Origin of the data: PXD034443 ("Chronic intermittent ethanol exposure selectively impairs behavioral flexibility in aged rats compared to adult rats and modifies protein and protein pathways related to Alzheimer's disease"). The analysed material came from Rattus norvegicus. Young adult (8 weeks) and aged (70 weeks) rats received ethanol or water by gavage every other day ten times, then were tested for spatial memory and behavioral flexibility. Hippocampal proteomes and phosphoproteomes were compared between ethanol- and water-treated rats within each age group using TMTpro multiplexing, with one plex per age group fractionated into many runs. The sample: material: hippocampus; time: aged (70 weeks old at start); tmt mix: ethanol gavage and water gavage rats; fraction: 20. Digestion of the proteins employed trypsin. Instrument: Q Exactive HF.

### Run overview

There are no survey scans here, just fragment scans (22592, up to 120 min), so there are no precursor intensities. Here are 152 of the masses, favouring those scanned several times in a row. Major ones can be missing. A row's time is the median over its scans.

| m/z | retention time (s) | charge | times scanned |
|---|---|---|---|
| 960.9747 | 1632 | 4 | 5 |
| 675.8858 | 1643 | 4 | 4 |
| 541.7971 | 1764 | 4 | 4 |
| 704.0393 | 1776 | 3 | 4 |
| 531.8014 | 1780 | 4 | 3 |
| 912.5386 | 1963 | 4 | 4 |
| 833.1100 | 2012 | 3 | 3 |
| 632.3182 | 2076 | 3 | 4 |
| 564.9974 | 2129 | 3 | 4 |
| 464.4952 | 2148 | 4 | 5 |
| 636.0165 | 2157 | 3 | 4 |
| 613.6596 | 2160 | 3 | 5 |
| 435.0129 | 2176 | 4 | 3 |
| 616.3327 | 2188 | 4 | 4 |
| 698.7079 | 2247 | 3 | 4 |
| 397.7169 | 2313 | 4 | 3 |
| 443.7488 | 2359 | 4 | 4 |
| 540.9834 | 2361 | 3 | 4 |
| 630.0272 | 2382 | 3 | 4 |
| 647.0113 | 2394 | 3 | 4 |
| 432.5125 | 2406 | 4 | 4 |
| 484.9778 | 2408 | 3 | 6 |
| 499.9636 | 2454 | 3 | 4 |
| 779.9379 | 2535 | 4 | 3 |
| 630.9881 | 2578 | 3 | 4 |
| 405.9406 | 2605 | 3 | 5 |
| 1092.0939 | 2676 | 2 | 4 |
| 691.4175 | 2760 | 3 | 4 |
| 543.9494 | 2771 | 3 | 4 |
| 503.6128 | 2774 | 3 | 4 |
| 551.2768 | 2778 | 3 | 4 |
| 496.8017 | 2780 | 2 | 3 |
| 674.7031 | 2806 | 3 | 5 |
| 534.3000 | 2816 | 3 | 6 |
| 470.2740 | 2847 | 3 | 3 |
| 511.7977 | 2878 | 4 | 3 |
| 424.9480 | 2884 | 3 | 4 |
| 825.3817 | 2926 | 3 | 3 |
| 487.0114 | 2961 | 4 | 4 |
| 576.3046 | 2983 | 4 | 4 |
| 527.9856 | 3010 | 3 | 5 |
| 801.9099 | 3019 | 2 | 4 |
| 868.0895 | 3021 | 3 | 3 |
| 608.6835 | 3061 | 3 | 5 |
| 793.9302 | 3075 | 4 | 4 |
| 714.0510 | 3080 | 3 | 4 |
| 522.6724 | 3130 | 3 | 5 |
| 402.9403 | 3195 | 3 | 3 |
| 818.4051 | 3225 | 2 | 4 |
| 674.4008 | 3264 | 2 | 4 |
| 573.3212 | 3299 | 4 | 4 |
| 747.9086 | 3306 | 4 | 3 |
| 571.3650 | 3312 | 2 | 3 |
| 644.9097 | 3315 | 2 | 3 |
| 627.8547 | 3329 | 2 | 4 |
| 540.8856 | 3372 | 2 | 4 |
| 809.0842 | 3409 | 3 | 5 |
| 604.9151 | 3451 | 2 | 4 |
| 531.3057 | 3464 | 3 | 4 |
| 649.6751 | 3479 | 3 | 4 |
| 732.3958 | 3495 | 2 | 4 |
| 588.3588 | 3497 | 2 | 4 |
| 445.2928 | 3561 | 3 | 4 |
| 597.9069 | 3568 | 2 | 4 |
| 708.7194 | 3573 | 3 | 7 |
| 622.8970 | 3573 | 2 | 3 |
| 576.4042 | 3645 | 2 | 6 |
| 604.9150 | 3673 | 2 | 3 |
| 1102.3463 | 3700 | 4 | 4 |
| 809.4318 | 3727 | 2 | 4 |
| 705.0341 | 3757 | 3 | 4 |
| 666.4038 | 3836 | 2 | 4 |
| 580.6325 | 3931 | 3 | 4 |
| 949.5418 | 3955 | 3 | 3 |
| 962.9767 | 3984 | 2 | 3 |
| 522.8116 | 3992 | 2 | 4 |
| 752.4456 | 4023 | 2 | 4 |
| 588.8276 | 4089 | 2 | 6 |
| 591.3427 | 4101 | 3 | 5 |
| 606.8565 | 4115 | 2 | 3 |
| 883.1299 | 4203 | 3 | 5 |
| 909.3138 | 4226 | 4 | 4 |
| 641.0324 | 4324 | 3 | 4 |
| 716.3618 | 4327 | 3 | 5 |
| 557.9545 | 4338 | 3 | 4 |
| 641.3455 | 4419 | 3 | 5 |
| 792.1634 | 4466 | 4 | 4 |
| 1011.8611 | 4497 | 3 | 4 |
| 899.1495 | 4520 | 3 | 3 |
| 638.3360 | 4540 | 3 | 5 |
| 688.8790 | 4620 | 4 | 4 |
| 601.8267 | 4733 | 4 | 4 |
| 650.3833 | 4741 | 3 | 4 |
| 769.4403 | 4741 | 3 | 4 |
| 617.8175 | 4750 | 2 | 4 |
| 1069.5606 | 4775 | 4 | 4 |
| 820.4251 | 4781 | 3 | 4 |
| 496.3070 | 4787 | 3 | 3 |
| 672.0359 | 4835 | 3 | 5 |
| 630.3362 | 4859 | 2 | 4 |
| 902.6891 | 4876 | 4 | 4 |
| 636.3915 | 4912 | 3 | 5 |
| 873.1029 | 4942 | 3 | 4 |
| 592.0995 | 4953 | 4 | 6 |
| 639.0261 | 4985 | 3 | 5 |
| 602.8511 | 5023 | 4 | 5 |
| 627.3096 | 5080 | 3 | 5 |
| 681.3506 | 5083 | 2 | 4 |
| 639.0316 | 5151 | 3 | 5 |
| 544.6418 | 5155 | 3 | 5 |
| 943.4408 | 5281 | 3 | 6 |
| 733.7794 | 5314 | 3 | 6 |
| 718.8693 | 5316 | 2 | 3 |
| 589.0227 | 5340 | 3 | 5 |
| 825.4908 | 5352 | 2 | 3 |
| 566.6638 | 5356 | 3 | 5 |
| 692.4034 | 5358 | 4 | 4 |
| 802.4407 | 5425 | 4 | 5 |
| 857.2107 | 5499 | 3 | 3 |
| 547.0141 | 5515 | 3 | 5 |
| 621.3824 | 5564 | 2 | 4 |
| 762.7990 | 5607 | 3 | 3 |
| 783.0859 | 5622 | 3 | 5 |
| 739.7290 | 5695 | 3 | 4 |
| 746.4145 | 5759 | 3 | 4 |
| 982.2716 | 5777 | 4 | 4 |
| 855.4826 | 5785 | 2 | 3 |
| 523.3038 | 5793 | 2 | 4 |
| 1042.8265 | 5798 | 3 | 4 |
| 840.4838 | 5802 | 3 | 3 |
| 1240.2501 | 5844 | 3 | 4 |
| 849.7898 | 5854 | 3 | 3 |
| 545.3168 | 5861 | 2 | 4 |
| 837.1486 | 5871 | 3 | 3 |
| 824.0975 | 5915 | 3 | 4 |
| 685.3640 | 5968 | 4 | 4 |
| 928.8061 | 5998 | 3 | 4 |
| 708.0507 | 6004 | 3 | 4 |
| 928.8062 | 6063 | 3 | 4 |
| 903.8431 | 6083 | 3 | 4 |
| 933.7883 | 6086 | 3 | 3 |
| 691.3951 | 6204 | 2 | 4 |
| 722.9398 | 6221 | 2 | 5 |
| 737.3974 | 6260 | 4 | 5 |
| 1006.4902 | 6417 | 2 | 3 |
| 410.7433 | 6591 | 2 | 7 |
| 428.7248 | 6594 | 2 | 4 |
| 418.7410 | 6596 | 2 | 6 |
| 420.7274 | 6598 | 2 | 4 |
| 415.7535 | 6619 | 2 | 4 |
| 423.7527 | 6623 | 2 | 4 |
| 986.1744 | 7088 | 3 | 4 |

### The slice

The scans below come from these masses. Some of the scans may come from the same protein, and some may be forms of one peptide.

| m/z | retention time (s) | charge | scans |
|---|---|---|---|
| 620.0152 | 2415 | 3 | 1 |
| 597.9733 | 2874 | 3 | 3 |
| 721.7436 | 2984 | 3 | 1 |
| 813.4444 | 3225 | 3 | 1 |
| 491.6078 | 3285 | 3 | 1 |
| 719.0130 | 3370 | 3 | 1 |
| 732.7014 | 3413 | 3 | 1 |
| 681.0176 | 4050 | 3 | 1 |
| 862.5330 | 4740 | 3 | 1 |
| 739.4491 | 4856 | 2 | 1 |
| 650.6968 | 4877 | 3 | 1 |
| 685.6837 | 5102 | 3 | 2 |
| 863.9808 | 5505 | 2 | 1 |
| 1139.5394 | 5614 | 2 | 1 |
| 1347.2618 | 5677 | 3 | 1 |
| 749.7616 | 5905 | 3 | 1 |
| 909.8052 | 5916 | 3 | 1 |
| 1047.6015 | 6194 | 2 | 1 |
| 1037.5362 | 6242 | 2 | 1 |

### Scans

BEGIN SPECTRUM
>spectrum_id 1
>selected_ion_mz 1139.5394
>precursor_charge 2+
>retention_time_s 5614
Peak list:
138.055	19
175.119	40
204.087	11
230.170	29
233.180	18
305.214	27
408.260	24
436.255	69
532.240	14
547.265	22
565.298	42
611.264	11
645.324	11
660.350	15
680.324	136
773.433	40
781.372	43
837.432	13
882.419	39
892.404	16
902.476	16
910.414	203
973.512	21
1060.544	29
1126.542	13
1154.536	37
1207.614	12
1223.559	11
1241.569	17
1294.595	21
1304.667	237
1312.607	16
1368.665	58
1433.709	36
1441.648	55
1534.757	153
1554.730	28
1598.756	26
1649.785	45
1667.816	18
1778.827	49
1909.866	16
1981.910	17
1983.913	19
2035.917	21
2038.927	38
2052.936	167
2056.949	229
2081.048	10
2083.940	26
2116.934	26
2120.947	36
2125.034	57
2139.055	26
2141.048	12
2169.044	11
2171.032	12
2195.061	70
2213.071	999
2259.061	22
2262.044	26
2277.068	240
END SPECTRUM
Fragment assignments: 175.12 y1, 611.26 y5, 837.43 y7, 1368.67 y12, 1598.76 y14, 436.26 b1, 565.30 b2, 680.32 b3, 781.37 b4, 910.41 b5, 1154.54 b7, 1241.57 b8, 1312.61 b9, 1441.65 b10, 1554.73 b11, 1667.82 b12, 547.27 y5-CH4SO, 660.35 y6-CH4SO, 773.43 y7-CH4SO, 902.48 y8-CH4SO, 973.51 y9-CH4SO, 1060.54 y10-CH4SO, 1207.61 y11-CH4SO, 1304.67 y12-CH4SO, 1433.71 y13-CH4SO, 1534.76 y14-CH4SO, 1649.79 y15-CH4SO, 1778.83 y16-CH4SO, 892.40 b5-H2O, 1223.56 b8-H2O, 1294.60 b9-H2O, 408.26 a1, 882.42 a5, 1126.54 a7, 532.24 internal-PFSAE, 645.32 internal-PFSAEL, 305.21 cleaved tag
Suggested sequence: [+304.2071]-MEDTEPFSAELLSAM[+15.9949]MR (50%); else [+304.2071]-MEDTEPFSAELLSAMM[+15.9949]R (50%)
The doubt is over which residue is modified.
From: Guanine nucleotide-binding protein G(o) subunit alpha (Gnao1, P59215)

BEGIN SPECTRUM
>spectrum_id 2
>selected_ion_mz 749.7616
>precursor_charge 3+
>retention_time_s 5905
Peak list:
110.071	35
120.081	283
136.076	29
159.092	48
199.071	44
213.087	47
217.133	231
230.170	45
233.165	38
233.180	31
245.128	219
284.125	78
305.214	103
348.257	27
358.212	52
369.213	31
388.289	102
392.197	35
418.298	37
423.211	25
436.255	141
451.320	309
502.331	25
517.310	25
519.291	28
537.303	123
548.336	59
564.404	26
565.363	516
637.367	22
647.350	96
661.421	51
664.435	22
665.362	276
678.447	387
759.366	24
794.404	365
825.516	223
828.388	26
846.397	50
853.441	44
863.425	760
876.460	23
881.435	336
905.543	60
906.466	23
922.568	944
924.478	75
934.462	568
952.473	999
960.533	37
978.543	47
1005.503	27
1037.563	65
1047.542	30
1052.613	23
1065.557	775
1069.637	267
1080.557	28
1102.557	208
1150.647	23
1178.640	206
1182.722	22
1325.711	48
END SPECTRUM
Fragment assignments: 451.32 y1, 565.36 y2, 678.45 y3, 825.52 y4, 922.57 y5, 1069.64 y6, 1182.72 y7, 436.26 b1, 537.30 b2, 665.36 b3, 794.40 b4, 881.44 b5, 952.47 b6, 1065.56 b7, 1178.64 b8, 1325.71 b9, 548.34 y2-NH3, 661.42 y3-NH3, 905.54 y5-NH3, 1052.61 y6-NH3, 519.29 b2-H2O, 647.35 b3-H2O, 863.43 b5-H2O, 934.46 b6-H2O, 1047.54 b7-H2O, 637.37 a3, 853.44 a5, 924.48 a6, 1037.56 a7, 1150.65 a8, 217.13 internal-FP-CO, 245.13 internal-FP, 358.21 internal-IFP, 392.20 internal-FPF, 120.08 immonium F, 305.21 cleaved tag
Suggested sequence: [+304.2071]-MTQESALIFPFLNK[+304.2071] (99%)
From: Cell adhesion molecule 3 (Cadm3, Q1WIM3)

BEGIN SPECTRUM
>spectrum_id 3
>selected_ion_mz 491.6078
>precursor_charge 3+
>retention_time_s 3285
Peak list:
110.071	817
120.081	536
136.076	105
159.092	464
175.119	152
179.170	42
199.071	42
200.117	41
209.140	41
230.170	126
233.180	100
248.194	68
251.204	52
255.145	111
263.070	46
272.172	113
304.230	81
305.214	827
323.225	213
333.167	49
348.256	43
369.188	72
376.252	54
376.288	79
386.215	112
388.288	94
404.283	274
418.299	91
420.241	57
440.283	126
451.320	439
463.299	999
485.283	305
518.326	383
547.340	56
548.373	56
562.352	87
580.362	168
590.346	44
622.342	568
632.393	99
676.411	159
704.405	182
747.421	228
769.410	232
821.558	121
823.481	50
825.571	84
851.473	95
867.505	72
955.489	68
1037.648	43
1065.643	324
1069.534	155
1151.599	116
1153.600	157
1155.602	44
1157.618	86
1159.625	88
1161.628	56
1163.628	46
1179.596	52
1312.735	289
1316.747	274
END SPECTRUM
Fragment assignments: 175.12 y1, 272.17 y2, 386.22 y3, 485.28 y4, 622.34 y5, 769.41 y6, 955.49 y7, 1069.53 y8, 404.28 b1, 518.33 b2, 704.41 b3, 851.47 b4, 255.15 y2-NH3, 369.19 y3-NH3, 376.29 a1, 676.41 a3, 823.48 a4, 110.07 immonium H, 120.08 immonium F, 159.09 immonium W, 305.21 cleaved tag
Suggested sequence: [+304.2071]-VNWFHVNPR (99%)
From: Beta-mannosidase (Manba, Q4FZV0)

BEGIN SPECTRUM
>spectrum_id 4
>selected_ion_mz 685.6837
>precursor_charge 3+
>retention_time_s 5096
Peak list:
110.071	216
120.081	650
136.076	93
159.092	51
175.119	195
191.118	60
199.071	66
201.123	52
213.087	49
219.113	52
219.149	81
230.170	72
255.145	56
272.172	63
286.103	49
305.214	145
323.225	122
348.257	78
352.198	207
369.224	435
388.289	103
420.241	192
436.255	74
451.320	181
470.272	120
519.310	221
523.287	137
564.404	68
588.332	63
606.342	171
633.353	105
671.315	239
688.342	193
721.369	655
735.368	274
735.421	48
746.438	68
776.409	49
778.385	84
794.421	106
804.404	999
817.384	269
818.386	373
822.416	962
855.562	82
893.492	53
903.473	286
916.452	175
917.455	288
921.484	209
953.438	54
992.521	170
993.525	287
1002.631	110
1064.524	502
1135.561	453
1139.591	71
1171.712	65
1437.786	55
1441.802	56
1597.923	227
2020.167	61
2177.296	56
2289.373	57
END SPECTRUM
Fragment assignments: 175.12 y1, 272.17 y2, 369.22 y3, 470.27 y4, 688.34 y5, 817.38 y6, 916.45 y7, 420.24 b1, 519.31 b2, 606.34 b3, 721.37 b4, 822.42 b5, 921.48 b6, 992.52 b7, 1139.59 b8, 255.15 y2-NH3, 352.20 y3-NH3, 671.32 y5-NH3, 588.33 b3-H2O, 804.40 b5-H2O, 903.47 b6-H2O, 794.42 a5, 893.49 a6, 191.12 internal-AF-CO, 201.12 internal-TV, 219.11 internal-AF, 120.08 immonium F, 159.09 immonium W, 305.21 cleaved tag
Suggested sequence: [+304.2071]-DVSDTVAFVEW[+31.9898]TPPR (90%)
From: Tenascin-R (Tnr, F1LQ63)

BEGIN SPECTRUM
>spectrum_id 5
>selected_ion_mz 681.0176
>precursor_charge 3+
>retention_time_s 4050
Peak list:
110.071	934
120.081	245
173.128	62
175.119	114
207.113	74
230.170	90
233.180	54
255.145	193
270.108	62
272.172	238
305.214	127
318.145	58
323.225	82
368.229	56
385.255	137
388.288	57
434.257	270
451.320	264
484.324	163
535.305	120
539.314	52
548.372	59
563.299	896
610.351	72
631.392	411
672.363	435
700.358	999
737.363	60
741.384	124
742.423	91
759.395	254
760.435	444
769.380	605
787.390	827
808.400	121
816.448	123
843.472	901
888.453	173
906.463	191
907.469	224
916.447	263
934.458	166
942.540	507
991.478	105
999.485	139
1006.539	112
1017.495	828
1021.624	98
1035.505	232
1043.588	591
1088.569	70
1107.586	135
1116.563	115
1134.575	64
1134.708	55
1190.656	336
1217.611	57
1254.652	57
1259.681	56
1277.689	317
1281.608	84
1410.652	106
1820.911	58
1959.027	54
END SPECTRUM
Fragment assignments: 175.12 y1, 272.17 y2, 385.26 y3, 484.32 y4, 631.39 y5, 760.44 y6, 907.47 y7, 1006.54 y8, 1107.59 y9, 1254.65 y10, 434.26 b1, 563.30 b2, 700.36 b3, 787.39 b4, 934.46 b5, 1035.51 b6, 1134.58 b7, 1281.61 b8, 1410.65 b9, 255.15 y2-NH3, 368.23 y3-NH3, 742.42 y6-H2O, 843.47 y7-CH4SO, 942.54 y8-CH4SO, 1043.59 y9-CH4SO, 1190.66 y10-CH4SO, 1277.69 y11-CH4SO, 769.38 b4-H2O, 916.45 b5-H2O, 1017.50 b6-H2O, 1116.56 b7-H2O, 1217.61 b8-CH4SO, 535.31 a2, 672.36 a3, 759.40 a4, 906.46 a5, 110.07 immonium H, 120.08 immonium F, 305.21 cleaved tag
Suggested sequence: [+304.2071]-EEHSFTVM[+15.9949]EFVLPR (99%)
From: Alpha-1-inhibitor 3 (A1i3, P14046) (or a close relative)

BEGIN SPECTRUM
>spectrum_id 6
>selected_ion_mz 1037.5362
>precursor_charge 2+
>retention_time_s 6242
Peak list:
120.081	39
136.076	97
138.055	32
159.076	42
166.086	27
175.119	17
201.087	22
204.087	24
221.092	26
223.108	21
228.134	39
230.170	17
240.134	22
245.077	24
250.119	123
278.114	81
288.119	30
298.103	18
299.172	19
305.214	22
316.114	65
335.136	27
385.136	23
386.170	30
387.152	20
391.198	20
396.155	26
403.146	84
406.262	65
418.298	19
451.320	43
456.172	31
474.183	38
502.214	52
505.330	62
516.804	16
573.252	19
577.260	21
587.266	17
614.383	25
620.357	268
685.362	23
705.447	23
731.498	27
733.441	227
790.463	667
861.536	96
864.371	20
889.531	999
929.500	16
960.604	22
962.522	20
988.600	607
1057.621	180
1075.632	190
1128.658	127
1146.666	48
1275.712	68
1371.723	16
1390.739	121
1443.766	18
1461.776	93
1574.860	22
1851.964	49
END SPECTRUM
Fragment assignments: 166.09 y1, 223.11 y2, 386.17 y3, 406.26 b1, 505.33 b2, 620.36 b3, 733.44 b4, 790.46 b5, 889.53 b6, 988.60 b7, 1075.63 b8, 1146.67 b9, 1275.71 b10, 1390.74 b11, 1461.78 b12, 1574.86 b13, 1851.96 b15, 1057.62 b8-H2O, 1128.66 b9-H2O, 1443.77 b12-H2O, 705.45 a4, 861.54 a6, 960.60 a7, 159.08 internal-SA, 201.09 internal-AE, 221.09 internal-YG, 228.13 internal-LN, 245.08 internal-ED, 250.12 internal-NY-CO, 278.11 internal-NY, 288.12 internal-SAE, 298.10 internal-AED-H2O, 299.17 internal-ALN, 316.11 internal-AED, 335.14 internal-NYG, 387.15 internal-AEDA, 391.20 internal-LNY, 403.15 internal-SAED, 120.08 immonium F, 136.08 immonium Y, 305.21 cleaved tag
Suggested sequence: [+304.2071]-TVDIGVVSAEDALNYGF (99%)
From: NADH dehydrogenase [ubiquinone] iron-sulfur protein 2, mitochondrial (Ndufs2, Q641Y2)

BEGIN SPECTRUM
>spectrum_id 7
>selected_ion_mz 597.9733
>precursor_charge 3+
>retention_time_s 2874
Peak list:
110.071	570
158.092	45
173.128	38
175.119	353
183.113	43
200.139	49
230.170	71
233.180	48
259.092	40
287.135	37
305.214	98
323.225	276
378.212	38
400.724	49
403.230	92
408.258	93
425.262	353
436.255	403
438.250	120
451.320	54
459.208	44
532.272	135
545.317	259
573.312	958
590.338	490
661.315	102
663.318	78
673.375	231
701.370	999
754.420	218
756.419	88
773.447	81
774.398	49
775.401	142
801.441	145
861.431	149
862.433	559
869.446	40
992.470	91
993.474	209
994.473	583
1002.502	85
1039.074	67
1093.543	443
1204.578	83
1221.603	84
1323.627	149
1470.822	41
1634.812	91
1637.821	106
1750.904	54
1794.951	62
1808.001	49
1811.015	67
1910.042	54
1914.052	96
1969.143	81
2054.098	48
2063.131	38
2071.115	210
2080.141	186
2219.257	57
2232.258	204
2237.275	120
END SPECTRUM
Fragment assignments: 175.12 y1, 403.23 y3, 532.27 y4, 661.32 y5, 774.40 y6, 861.43 y7, 992.47 y8, 436.26 b1, 573.31 b2, 701.37 b3, 400.72 b4++, 158.09 y1-NH3, 287.14 y2-NH3, 408.26 a1, 545.32 a2, 673.38 a3, 259.09 internal-EE, 459.21 internal-SIEE, 110.07 immonium H, 305.21 cleaved tag
Suggested sequence: [+304.2071]-MHQVMSIEEVER (99%)
From: Charged multivesicular body protein 6 (Chmp6, A0A8I6AQ75)

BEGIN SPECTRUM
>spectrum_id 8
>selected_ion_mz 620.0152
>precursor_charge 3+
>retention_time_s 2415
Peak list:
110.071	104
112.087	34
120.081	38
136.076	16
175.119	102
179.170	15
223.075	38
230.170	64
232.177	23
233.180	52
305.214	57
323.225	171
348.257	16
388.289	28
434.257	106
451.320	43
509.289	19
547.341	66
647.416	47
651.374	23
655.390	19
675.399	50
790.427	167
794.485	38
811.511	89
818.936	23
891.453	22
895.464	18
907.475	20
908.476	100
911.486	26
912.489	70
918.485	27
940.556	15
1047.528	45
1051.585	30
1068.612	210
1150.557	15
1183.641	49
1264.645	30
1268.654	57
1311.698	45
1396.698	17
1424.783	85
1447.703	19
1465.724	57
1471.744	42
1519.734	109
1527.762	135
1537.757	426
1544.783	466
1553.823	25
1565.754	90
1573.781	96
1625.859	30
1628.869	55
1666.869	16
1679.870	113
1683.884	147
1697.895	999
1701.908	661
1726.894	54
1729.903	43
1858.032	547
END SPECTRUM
Fragment assignments: 175.12 y1, 811.51 y4, 940.56 y5, 1068.61 y6, 1183.64 y7, 1311.70 y8, 1424.78 y9, 434.26 b1, 547.34 b2, 675.40 b3, 790.43 b4, 918.49 b5, 1047.53 b6, 794.49 y4-NH3, 1051.59 y6-NH3, 1858.03 precursor, 112.09 immonium R-NH3, 120.08 immonium F, 305.21 cleaved tag
Suggested sequence: [+304.2071]-ELQDQEFGK[+304.2071]R (99%)
From: Tankyrase 1 binding protein 1 (Tnks1bp1, D3ZF26)

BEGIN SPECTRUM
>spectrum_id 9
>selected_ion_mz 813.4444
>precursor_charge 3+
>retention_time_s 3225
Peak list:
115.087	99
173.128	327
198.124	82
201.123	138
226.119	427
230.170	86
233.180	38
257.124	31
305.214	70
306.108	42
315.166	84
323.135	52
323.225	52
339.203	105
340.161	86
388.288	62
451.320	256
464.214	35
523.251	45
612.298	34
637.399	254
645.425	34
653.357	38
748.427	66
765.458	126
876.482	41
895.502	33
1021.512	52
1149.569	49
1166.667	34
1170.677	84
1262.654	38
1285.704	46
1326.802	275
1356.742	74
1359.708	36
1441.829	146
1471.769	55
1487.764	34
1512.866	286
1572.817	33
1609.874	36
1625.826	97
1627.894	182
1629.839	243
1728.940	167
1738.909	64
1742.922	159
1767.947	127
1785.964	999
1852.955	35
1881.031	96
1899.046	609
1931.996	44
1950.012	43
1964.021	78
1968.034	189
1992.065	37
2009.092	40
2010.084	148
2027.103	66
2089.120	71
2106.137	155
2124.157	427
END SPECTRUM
Fragment assignments: no assignments
Suggested sequence: unassigned

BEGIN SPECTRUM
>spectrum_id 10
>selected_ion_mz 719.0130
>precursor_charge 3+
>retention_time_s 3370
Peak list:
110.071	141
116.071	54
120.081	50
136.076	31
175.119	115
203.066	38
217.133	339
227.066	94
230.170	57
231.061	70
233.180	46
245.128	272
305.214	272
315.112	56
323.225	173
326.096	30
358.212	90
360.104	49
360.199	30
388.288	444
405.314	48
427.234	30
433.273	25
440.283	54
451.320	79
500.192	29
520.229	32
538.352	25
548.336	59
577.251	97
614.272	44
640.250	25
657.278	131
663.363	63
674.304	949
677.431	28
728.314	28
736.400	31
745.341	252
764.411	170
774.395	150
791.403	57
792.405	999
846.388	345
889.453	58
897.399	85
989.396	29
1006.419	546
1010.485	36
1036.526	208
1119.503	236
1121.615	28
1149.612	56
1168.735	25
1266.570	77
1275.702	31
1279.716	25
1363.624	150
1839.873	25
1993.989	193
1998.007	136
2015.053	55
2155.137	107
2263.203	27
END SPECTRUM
Fragment assignments: 175.12 y1, 360.20 y3, 520.23 y4, 577.25 y5, 674.30 y6, 745.34 y7, 846.39 y8, 1006.42 y9, 1119.50 y10, 1266.57 y11, 1363.62 y12, 360.10 b3, 792.41 b4, 889.45 b5, 1036.53 b6, 1149.61 b7, 657.28 y6-NH3, 728.31 y7-NH3, 989.40 y9-NH3, 227.07 b2-H2O, 774.40 b4-H2O, 764.41 a4, 1121.62 a7, 203.07 internal-DD-CO, 217.13 internal-PF-CO, 231.06 internal-DD, 245.13 internal-PF, 315.11 internal-PGC[+57.0215], 358.21 internal-PFL, 500.19 internal-PGC[+57.0215]GQ, 548.34 internal-DK[+304.2071], 663.36 internal-DDK[+304.2071], 677.43 internal-K[+304.2071]PF, 120.08 immonium F, 305.21 cleaved tag
Suggested sequence: [+42.0106]-SDDK[+304.2071]PFLC[+57.0215]TAPGC[+57.0215]GQR (99%)
From: Cyclic AMP-dependent transcription factor ATF-2 (Atf2, Q00969)

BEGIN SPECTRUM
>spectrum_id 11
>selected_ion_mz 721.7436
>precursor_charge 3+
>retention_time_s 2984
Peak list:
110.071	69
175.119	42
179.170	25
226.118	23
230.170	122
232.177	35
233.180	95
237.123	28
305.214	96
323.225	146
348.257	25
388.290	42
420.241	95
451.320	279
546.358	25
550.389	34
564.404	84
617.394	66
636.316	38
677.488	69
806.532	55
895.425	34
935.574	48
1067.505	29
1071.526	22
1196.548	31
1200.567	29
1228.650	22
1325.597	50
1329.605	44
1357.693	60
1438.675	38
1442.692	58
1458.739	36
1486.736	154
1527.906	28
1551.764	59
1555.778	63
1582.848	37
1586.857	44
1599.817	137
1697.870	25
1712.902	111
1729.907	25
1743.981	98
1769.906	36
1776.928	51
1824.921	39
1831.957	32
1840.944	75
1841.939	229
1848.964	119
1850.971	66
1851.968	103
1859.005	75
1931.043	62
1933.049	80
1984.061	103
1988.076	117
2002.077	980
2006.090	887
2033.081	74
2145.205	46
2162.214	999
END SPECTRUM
Fragment assignments: 451.32 y1, 564.40 y2, 677.49 y3, 806.53 y4, 935.57 y5, 1527.91 y7, 1743.98 y9, 420.24 b1, 636.32 b3, 1228.65 b5, 1357.69 b6, 1486.74 b7, 1599.82 b8, 1712.90 b9, 1458.74 a7, 305.21 cleaved tag
Suggested sequence: [+304.2071]-DSEC[+57.0215]K[+304.2071]EELLK[+304.2071] (99%)
From: WW domain binding protein 1-like (Wbp1l, P0C1G7)

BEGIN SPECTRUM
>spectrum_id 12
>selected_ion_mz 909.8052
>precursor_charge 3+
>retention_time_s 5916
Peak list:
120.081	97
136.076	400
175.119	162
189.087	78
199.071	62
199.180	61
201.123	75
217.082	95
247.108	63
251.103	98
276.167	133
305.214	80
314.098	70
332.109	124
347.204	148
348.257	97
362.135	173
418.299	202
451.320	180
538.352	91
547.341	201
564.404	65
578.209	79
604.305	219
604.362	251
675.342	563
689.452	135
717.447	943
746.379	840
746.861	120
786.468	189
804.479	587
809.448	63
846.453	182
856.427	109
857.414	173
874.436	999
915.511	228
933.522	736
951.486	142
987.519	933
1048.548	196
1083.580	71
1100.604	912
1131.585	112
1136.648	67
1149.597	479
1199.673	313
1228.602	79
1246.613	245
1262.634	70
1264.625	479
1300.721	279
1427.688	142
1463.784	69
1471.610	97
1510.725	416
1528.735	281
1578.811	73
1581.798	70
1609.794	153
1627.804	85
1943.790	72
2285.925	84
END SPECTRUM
Fragment assignments: 175.12 y1, 276.17 y2, 347.20 y3, 604.31 y5, 675.34 y6, 746.38 y7, 874.44 y8, 987.52 y9, 1100.60 y10, 1199.67 y11, 1300.72 y12, 1463.78 y13, 1578.81 y14, 418.30 b1, 547.34 b2, 604.36 b3, 717.45 b4, 804.48 b5, 933.52 b6, 1048.55 b7, 1149.60 b8, 1264.63 b9, 1427.69 b10, 1528.74 b11, 1627.80 b12, 856.43 y8-H2O, 857.41 y8-NH3, 1083.58 y10-NH3, 786.47 b5-H2O, 915.51 b6-H2O, 1131.59 b8-H2O, 1246.61 b9-H2O, 1510.73 b11-H2O, 1609.79 b12-H2O, 689.45 a4, 189.09 internal-SE-CO, 199.07 internal-SE-H2O, 201.12 internal-LS, 217.08 internal-SE, 314.10 internal-SEN[+0.9840]-H2O, 332.11 internal-SEN[+0.9840], 136.08 immonium Y, 305.21 cleaved tag
Suggested sequence: [+304.2071]-LEGLSEN[+0.9840]TDYTVLLQAAQEATR (99%)
From: Tenascin-R (Tnr, F1LQ63)

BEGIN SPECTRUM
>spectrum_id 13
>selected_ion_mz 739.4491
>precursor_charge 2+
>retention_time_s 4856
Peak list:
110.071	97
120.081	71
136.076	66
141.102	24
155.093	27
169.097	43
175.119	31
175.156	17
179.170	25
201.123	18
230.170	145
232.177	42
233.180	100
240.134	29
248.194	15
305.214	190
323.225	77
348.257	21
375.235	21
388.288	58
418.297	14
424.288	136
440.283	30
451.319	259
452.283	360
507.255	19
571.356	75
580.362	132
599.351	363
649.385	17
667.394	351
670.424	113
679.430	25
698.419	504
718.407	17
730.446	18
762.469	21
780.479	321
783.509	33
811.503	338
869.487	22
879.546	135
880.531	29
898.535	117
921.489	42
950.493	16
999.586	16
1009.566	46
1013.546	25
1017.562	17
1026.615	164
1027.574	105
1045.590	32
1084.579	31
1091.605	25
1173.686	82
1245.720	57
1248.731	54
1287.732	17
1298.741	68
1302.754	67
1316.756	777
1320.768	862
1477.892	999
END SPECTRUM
Fragment assignments: 451.32 y1, 580.36 y2, 667.39 y3, 780.48 y4, 879.55 y5, 1026.62 y6, 452.28 b1, 599.35 b2, 698.42 b3, 811.50 b4, 898.54 b5, 1027.57 b6, 649.39 y3-H2O, 762.47 y4-H2O, 880.53 b5-H2O, 1009.57 b6-H2O, 424.29 a1, 571.36 a2, 670.42 a3, 783.51 a4, 999.59 a6, 730.45 precursor-H2O++, 1477.89 precursor, 201.12 internal-LS, 120.08 immonium F, 305.21 cleaved tag
Suggested sequence: [+304.2071]-FFVLSEK[+304.2071] (99%)
From: Guanine nucleotide exchange factor C9orf72 homolog (C9orf72, Q66HC3)

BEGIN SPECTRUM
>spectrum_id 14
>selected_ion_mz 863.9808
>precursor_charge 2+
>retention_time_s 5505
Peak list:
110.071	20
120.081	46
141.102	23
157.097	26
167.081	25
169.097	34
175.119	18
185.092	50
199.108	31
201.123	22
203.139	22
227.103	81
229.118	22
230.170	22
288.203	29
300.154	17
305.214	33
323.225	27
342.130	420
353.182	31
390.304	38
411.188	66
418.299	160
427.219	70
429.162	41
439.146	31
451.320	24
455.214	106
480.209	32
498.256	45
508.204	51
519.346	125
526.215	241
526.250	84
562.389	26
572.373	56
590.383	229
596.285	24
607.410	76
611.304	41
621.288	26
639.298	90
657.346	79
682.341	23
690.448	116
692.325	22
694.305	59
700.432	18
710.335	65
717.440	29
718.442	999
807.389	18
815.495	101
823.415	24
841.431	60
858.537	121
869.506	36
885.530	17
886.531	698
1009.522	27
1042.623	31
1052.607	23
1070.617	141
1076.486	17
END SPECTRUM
Fragment assignments: 203.14 y2, 657.35 y6, 841.43 y8, 1009.52 y10, 418.30 b1, 519.35 b2, 590.38 b3, 718.44 b4, 815.50 b5, 886.53 b6, 1070.62 b8, 823.42 y8-H2O, 572.37 b3-H2O, 700.43 b4-H2O, 869.51 b6-NH3, 1052.61 b8-H2O, 390.30 a1, 562.39 a3, 690.45 a4, 858.54 a6, 1042.62 a8, 141.10 internal-PA-CO, 157.10 internal-PS-CO, 167.08 internal-PS-H2O, 169.10 internal-PA, 185.09 internal-PS, 199.11 internal-PE-CO, 201.12 internal-DL-CO, 227.10 internal-PE, 229.12 internal-DL, 300.15 internal-DLA, 342.13 internal-PED, 353.18 internal-PAPS, 411.19 internal-PSPE, 429.16 internal-SPED, 455.21 internal-PEDL, 526.22 internal-PSPED, 526.25 internal-PEDLA, 639.30 internal-PSPEDL, 305.21 cleaved tag
Suggested sequence: [+304.2071]-LTAQPAPSPEDLAL (99%)
From: Alpha-1-inhibitor 3 (A1i3, P14046) (or a close relative)

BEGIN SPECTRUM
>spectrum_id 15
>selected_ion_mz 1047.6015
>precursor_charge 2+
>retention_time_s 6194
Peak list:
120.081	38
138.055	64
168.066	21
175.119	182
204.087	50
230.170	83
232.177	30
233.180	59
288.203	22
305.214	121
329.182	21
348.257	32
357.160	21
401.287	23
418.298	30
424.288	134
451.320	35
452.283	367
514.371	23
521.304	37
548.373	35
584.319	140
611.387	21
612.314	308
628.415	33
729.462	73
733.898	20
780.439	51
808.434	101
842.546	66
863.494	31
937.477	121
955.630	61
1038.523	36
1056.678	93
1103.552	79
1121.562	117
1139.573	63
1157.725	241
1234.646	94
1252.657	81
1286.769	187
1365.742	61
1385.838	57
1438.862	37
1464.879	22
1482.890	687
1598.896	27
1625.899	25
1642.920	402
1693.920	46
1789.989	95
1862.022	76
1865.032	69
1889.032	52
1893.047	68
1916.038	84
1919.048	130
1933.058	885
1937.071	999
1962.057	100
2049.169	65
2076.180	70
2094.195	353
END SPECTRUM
Fragment assignments: 175.12 y1, 288.20 y2, 401.29 y3, 514.37 y4, 628.42 y5, 729.46 y6, 842.55 y7, 955.63 y8, 1056.68 y9, 1157.73 y10, 1286.77 y11, 1385.84 y12, 1482.89 y13, 1642.92 y14, 452.28 b1, 612.31 b2, 808.43 b4, 937.48 b5, 1038.52 b6, 1139.57 b7, 1252.66 b8, 1365.74 b9, 1693.92 b12, 611.39 y5-NH3, 1464.88 y13-H2O, 1625.90 y14-NH3, 1121.56 b7-H2O, 1234.65 b8-H2O, 1789.99 b13-NH3, 424.29 a1, 584.32 a2, 780.44 a4, 2094.20 precursor, 329.18 internal-LTN, 357.16 internal-C[+57.0215]PV, 120.08 immonium F, 305.21 cleaved tag
Suggested sequence: [+304.2071]-FC[+57.0215]PVETTLLTNILLR (99%)
From: Lipoyl amidotransferase LIPT1, mitochondrial (Lipt1, A0A8I5ZRJ8)

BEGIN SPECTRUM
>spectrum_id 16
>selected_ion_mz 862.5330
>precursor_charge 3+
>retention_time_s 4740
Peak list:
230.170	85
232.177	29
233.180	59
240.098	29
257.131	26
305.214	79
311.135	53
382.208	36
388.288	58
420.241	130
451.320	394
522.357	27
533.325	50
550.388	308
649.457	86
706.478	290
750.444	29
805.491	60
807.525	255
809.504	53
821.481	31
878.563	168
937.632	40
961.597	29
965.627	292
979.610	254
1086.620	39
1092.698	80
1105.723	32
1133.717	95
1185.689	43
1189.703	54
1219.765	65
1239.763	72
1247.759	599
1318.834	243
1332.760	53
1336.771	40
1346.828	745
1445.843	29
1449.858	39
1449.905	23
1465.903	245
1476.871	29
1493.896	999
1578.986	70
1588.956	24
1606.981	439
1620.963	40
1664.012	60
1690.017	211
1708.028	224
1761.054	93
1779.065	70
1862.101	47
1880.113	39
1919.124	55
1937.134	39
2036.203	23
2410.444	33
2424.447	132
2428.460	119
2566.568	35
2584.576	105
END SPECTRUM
Fragment assignments: 451.32 y1, 550.39 y2, 649.46 y3, 706.48 y4, 807.53 y5, 878.56 y6, 979.61 y7, 1092.70 y8, 1239.76 y9, 1620.96 y13, 420.24 b1, 533.33 b2, 965.63 b3, 1133.72 b5, 1247.76 b6, 1346.83 b7, 1493.90 b8, 1606.98 b9, 1708.03 b10, 1779.07 b11, 1880.11 b12, 1937.13 b13, 2036.20 b14, 961.60 y7-H2O, 1476.87 b8-NH3, 1690.02 b10-H2O, 1761.05 b11-H2O, 1862.10 b12-H2O, 1919.12 b13-H2O, 937.63 a3, 1105.72 a5, 1219.77 a6, 1318.83 a7, 1465.90 a8, 1578.99 a9, 382.21 internal-PANV, 305.21 cleaved tag
Suggested sequence: [+304.2071]-DIK[+304.2071]PANVFITATGVVK[+304.2071] (99%)
From: Serine/threonine-protein kinase Nek7 (Nek7, D3ZBE5)

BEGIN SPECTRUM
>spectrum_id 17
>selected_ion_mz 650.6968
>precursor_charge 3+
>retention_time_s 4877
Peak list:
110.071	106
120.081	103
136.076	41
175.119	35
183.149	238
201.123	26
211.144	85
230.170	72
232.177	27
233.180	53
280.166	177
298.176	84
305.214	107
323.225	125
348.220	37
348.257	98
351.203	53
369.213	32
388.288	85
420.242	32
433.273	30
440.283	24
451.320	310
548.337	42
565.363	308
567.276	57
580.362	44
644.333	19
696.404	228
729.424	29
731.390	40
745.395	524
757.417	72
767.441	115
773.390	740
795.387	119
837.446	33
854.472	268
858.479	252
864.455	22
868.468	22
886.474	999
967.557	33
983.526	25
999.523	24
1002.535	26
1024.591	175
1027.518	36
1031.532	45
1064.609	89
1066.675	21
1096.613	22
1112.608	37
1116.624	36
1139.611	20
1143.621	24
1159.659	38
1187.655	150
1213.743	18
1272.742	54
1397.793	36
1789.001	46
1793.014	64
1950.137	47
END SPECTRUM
Fragment assignments: 451.32 y1, 565.36 y2, 696.40 y3, 767.44 y4, 854.47 y5, 967.56 y6, 1064.61 y7, 433.27 b1, 773.39 b4, 886.47 b5, 983.53 b6, 1096.61 b7, 548.34 y2-NH3, 837.45 y5-NH3, 868.47 b5-H2O, 745.40 a4, 858.48 a5, 183.15 internal-LP-CO, 201.12 internal-IS, 211.14 internal-LP, 280.17 internal-PIS-H2O, 298.18 internal-PIS, 369.21 internal-PISA, 305.21 cleaved tag
Suggested sequence: [+304.2071]-QN[-17.0265]GWLPISAMNK[+304.2071] (70%)
From: NADH dehydrogenase [ubiquinone] flavoprotein 2, mitochondrial (Ndufv2, P19234), if the peptide is right

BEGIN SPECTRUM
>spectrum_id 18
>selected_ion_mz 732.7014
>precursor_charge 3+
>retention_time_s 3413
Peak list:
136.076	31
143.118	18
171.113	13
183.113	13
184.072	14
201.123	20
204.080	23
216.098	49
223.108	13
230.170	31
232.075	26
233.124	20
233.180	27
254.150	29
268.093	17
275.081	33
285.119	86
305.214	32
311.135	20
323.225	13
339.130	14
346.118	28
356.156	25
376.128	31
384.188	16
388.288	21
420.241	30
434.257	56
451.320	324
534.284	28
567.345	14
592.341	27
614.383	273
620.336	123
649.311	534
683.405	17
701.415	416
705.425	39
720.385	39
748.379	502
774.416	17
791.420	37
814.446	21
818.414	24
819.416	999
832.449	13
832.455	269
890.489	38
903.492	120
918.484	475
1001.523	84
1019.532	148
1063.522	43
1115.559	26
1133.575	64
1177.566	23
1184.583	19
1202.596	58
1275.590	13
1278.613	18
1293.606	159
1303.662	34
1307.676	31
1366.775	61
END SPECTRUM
Fragment assignments: 451.32 y1, 614.38 y2, 701.42 y3, 832.46 y4, 903.49 y5, 1063.52 y6, 1177.57 y7, 1278.61 y8, 420.24 b1, 534.28 b2, 649.31 b3, 748.38 b4, 819.42 b5, 918.48 b6, 1019.53 b7, 1133.58 b8, 1293.61 b9, 683.41 y3-H2O, 814.45 y4-H2O, 1001.52 b7-H2O, 1115.56 b8-H2O, 1275.59 b9-H2O, 720.39 a4, 791.42 a5, 890.49 a6, 143.12 internal-VA-CO, 171.11 internal-VA, 183.11 internal-VT-H2O, 201.12 internal-VT, 204.08 internal-C[+57.0215]A-CO, 216.10 internal-TN, 232.08 internal-C[+57.0215]A, 275.08 internal-NC[+57.0215], 346.12 internal-NC[+57.0215]A, 376.13 internal-TNC[+57.0215], 136.08 immonium Y, 305.21 cleaved tag
Suggested sequence: [+304.2071]-DNDVAVTNC[+57.0215]AMSYK[+304.2071] (99%)
From: Tenascin-R (Tnr, F1LQ63)

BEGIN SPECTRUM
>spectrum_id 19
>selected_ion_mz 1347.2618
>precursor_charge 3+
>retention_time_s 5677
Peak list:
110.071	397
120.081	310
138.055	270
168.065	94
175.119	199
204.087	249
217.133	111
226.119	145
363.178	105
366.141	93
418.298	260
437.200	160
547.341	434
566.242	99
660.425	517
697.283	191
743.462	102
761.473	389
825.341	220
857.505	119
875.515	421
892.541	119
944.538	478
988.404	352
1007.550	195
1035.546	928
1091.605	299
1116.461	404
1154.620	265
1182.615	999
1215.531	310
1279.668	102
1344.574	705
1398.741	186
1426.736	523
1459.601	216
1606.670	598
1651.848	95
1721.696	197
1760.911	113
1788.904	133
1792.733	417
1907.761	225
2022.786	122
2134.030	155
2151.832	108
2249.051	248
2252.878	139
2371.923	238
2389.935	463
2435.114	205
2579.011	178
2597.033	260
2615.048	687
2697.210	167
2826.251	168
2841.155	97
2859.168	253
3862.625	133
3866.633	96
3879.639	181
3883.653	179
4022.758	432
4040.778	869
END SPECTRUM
Fragment assignments: no assignments
Suggested sequence: none found

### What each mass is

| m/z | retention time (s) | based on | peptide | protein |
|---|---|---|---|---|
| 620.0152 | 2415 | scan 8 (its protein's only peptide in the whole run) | [+304.2071]-ELQDQEFGK[+304.2071]R | Tnks1bp1 (rests on one peptide) |
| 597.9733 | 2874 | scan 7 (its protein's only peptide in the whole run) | [+304.2071]-MHQVMSIEEVER | Chmp6 (rests on one peptide) |
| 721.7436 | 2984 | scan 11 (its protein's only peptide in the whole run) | [+304.2071]-DSEC[+57.0215]K[+304.2071]EELLK[+304.2071] | Wbp1l (rests on one peptide) |
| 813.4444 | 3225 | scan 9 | no label | - |
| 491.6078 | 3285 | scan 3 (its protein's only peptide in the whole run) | [+304.2071]-VNWFHVNPR | Manba (rests on one peptide) |
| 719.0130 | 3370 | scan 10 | [+42.0106]-SDDK[+304.2071]PFLC[+57.0215]TAPGC[+57.0215]GQR | Atf2 |
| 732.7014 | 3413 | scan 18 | [+304.2071]-DNDVAVTNC[+57.0215]AMSYK[+304.2071] | Tnr |
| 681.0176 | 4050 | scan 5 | [+304.2071]-EEHSFTVM[+15.9949]EFVLPR | A1i3 (or a close relative) |
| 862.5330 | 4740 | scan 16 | [+304.2071]-DIK[+304.2071]PANVFITATGVVK[+304.2071] | Nek7 |
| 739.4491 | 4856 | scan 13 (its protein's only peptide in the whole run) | [+304.2071]-FFVLSEK[+304.2071] | C9orf72 (rests on one peptide) |
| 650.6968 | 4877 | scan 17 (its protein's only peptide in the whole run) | [+304.2071]-QN[-17.0265]GWLPISAMNK[+304.2071] (uncertain) | Ndufv2, if the peptide is right (rests on one peptide) |
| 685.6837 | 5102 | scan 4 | [+304.2071]-DVSDTVAFVEW[+31.9898]TPPR | Tnr |
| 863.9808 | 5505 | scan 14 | [+304.2071]-LTAQPAPSPEDLAL | A1i3 (or a close relative) |
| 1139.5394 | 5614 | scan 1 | [+304.2071]-MEDTEPFSAELLSAM[+15.9949]MR (site uncertain) | Gnao1 |
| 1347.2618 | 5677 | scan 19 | no label | - |
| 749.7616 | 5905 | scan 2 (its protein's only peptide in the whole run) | [+304.2071]-MTQESALIFPFLNK[+304.2071] | Cadm3 (rests on one peptide) |
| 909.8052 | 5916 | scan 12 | [+304.2071]-LEGLSEN[+0.9840]TDYTVLLQAAQEATR | Tnr |
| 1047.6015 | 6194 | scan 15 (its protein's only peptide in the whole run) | [+304.2071]-FC[+57.0215]PVETTLLTNILLR | Lipt1 (rests on one peptide) |
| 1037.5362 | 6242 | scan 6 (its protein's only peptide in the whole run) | [+304.2071]-TVDIGVVSAEDALNYGF | Ndufs2 (rests on one peptide) |

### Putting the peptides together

- Scans 4, 12 and 18: 3 peptides of Tenascin-R (Tnr, F1LQ63). These scans cover residues 514-528, 1096-1117 and 1282-1295 of its 1358 residues.
- Scans 5 and 14: 2 peptides of Alpha-1-inhibitor 3 (A1i3, P14046). These scans cover residues 215-228 and 1220-1233 of its 1477 residues. Each could also come from a close relative.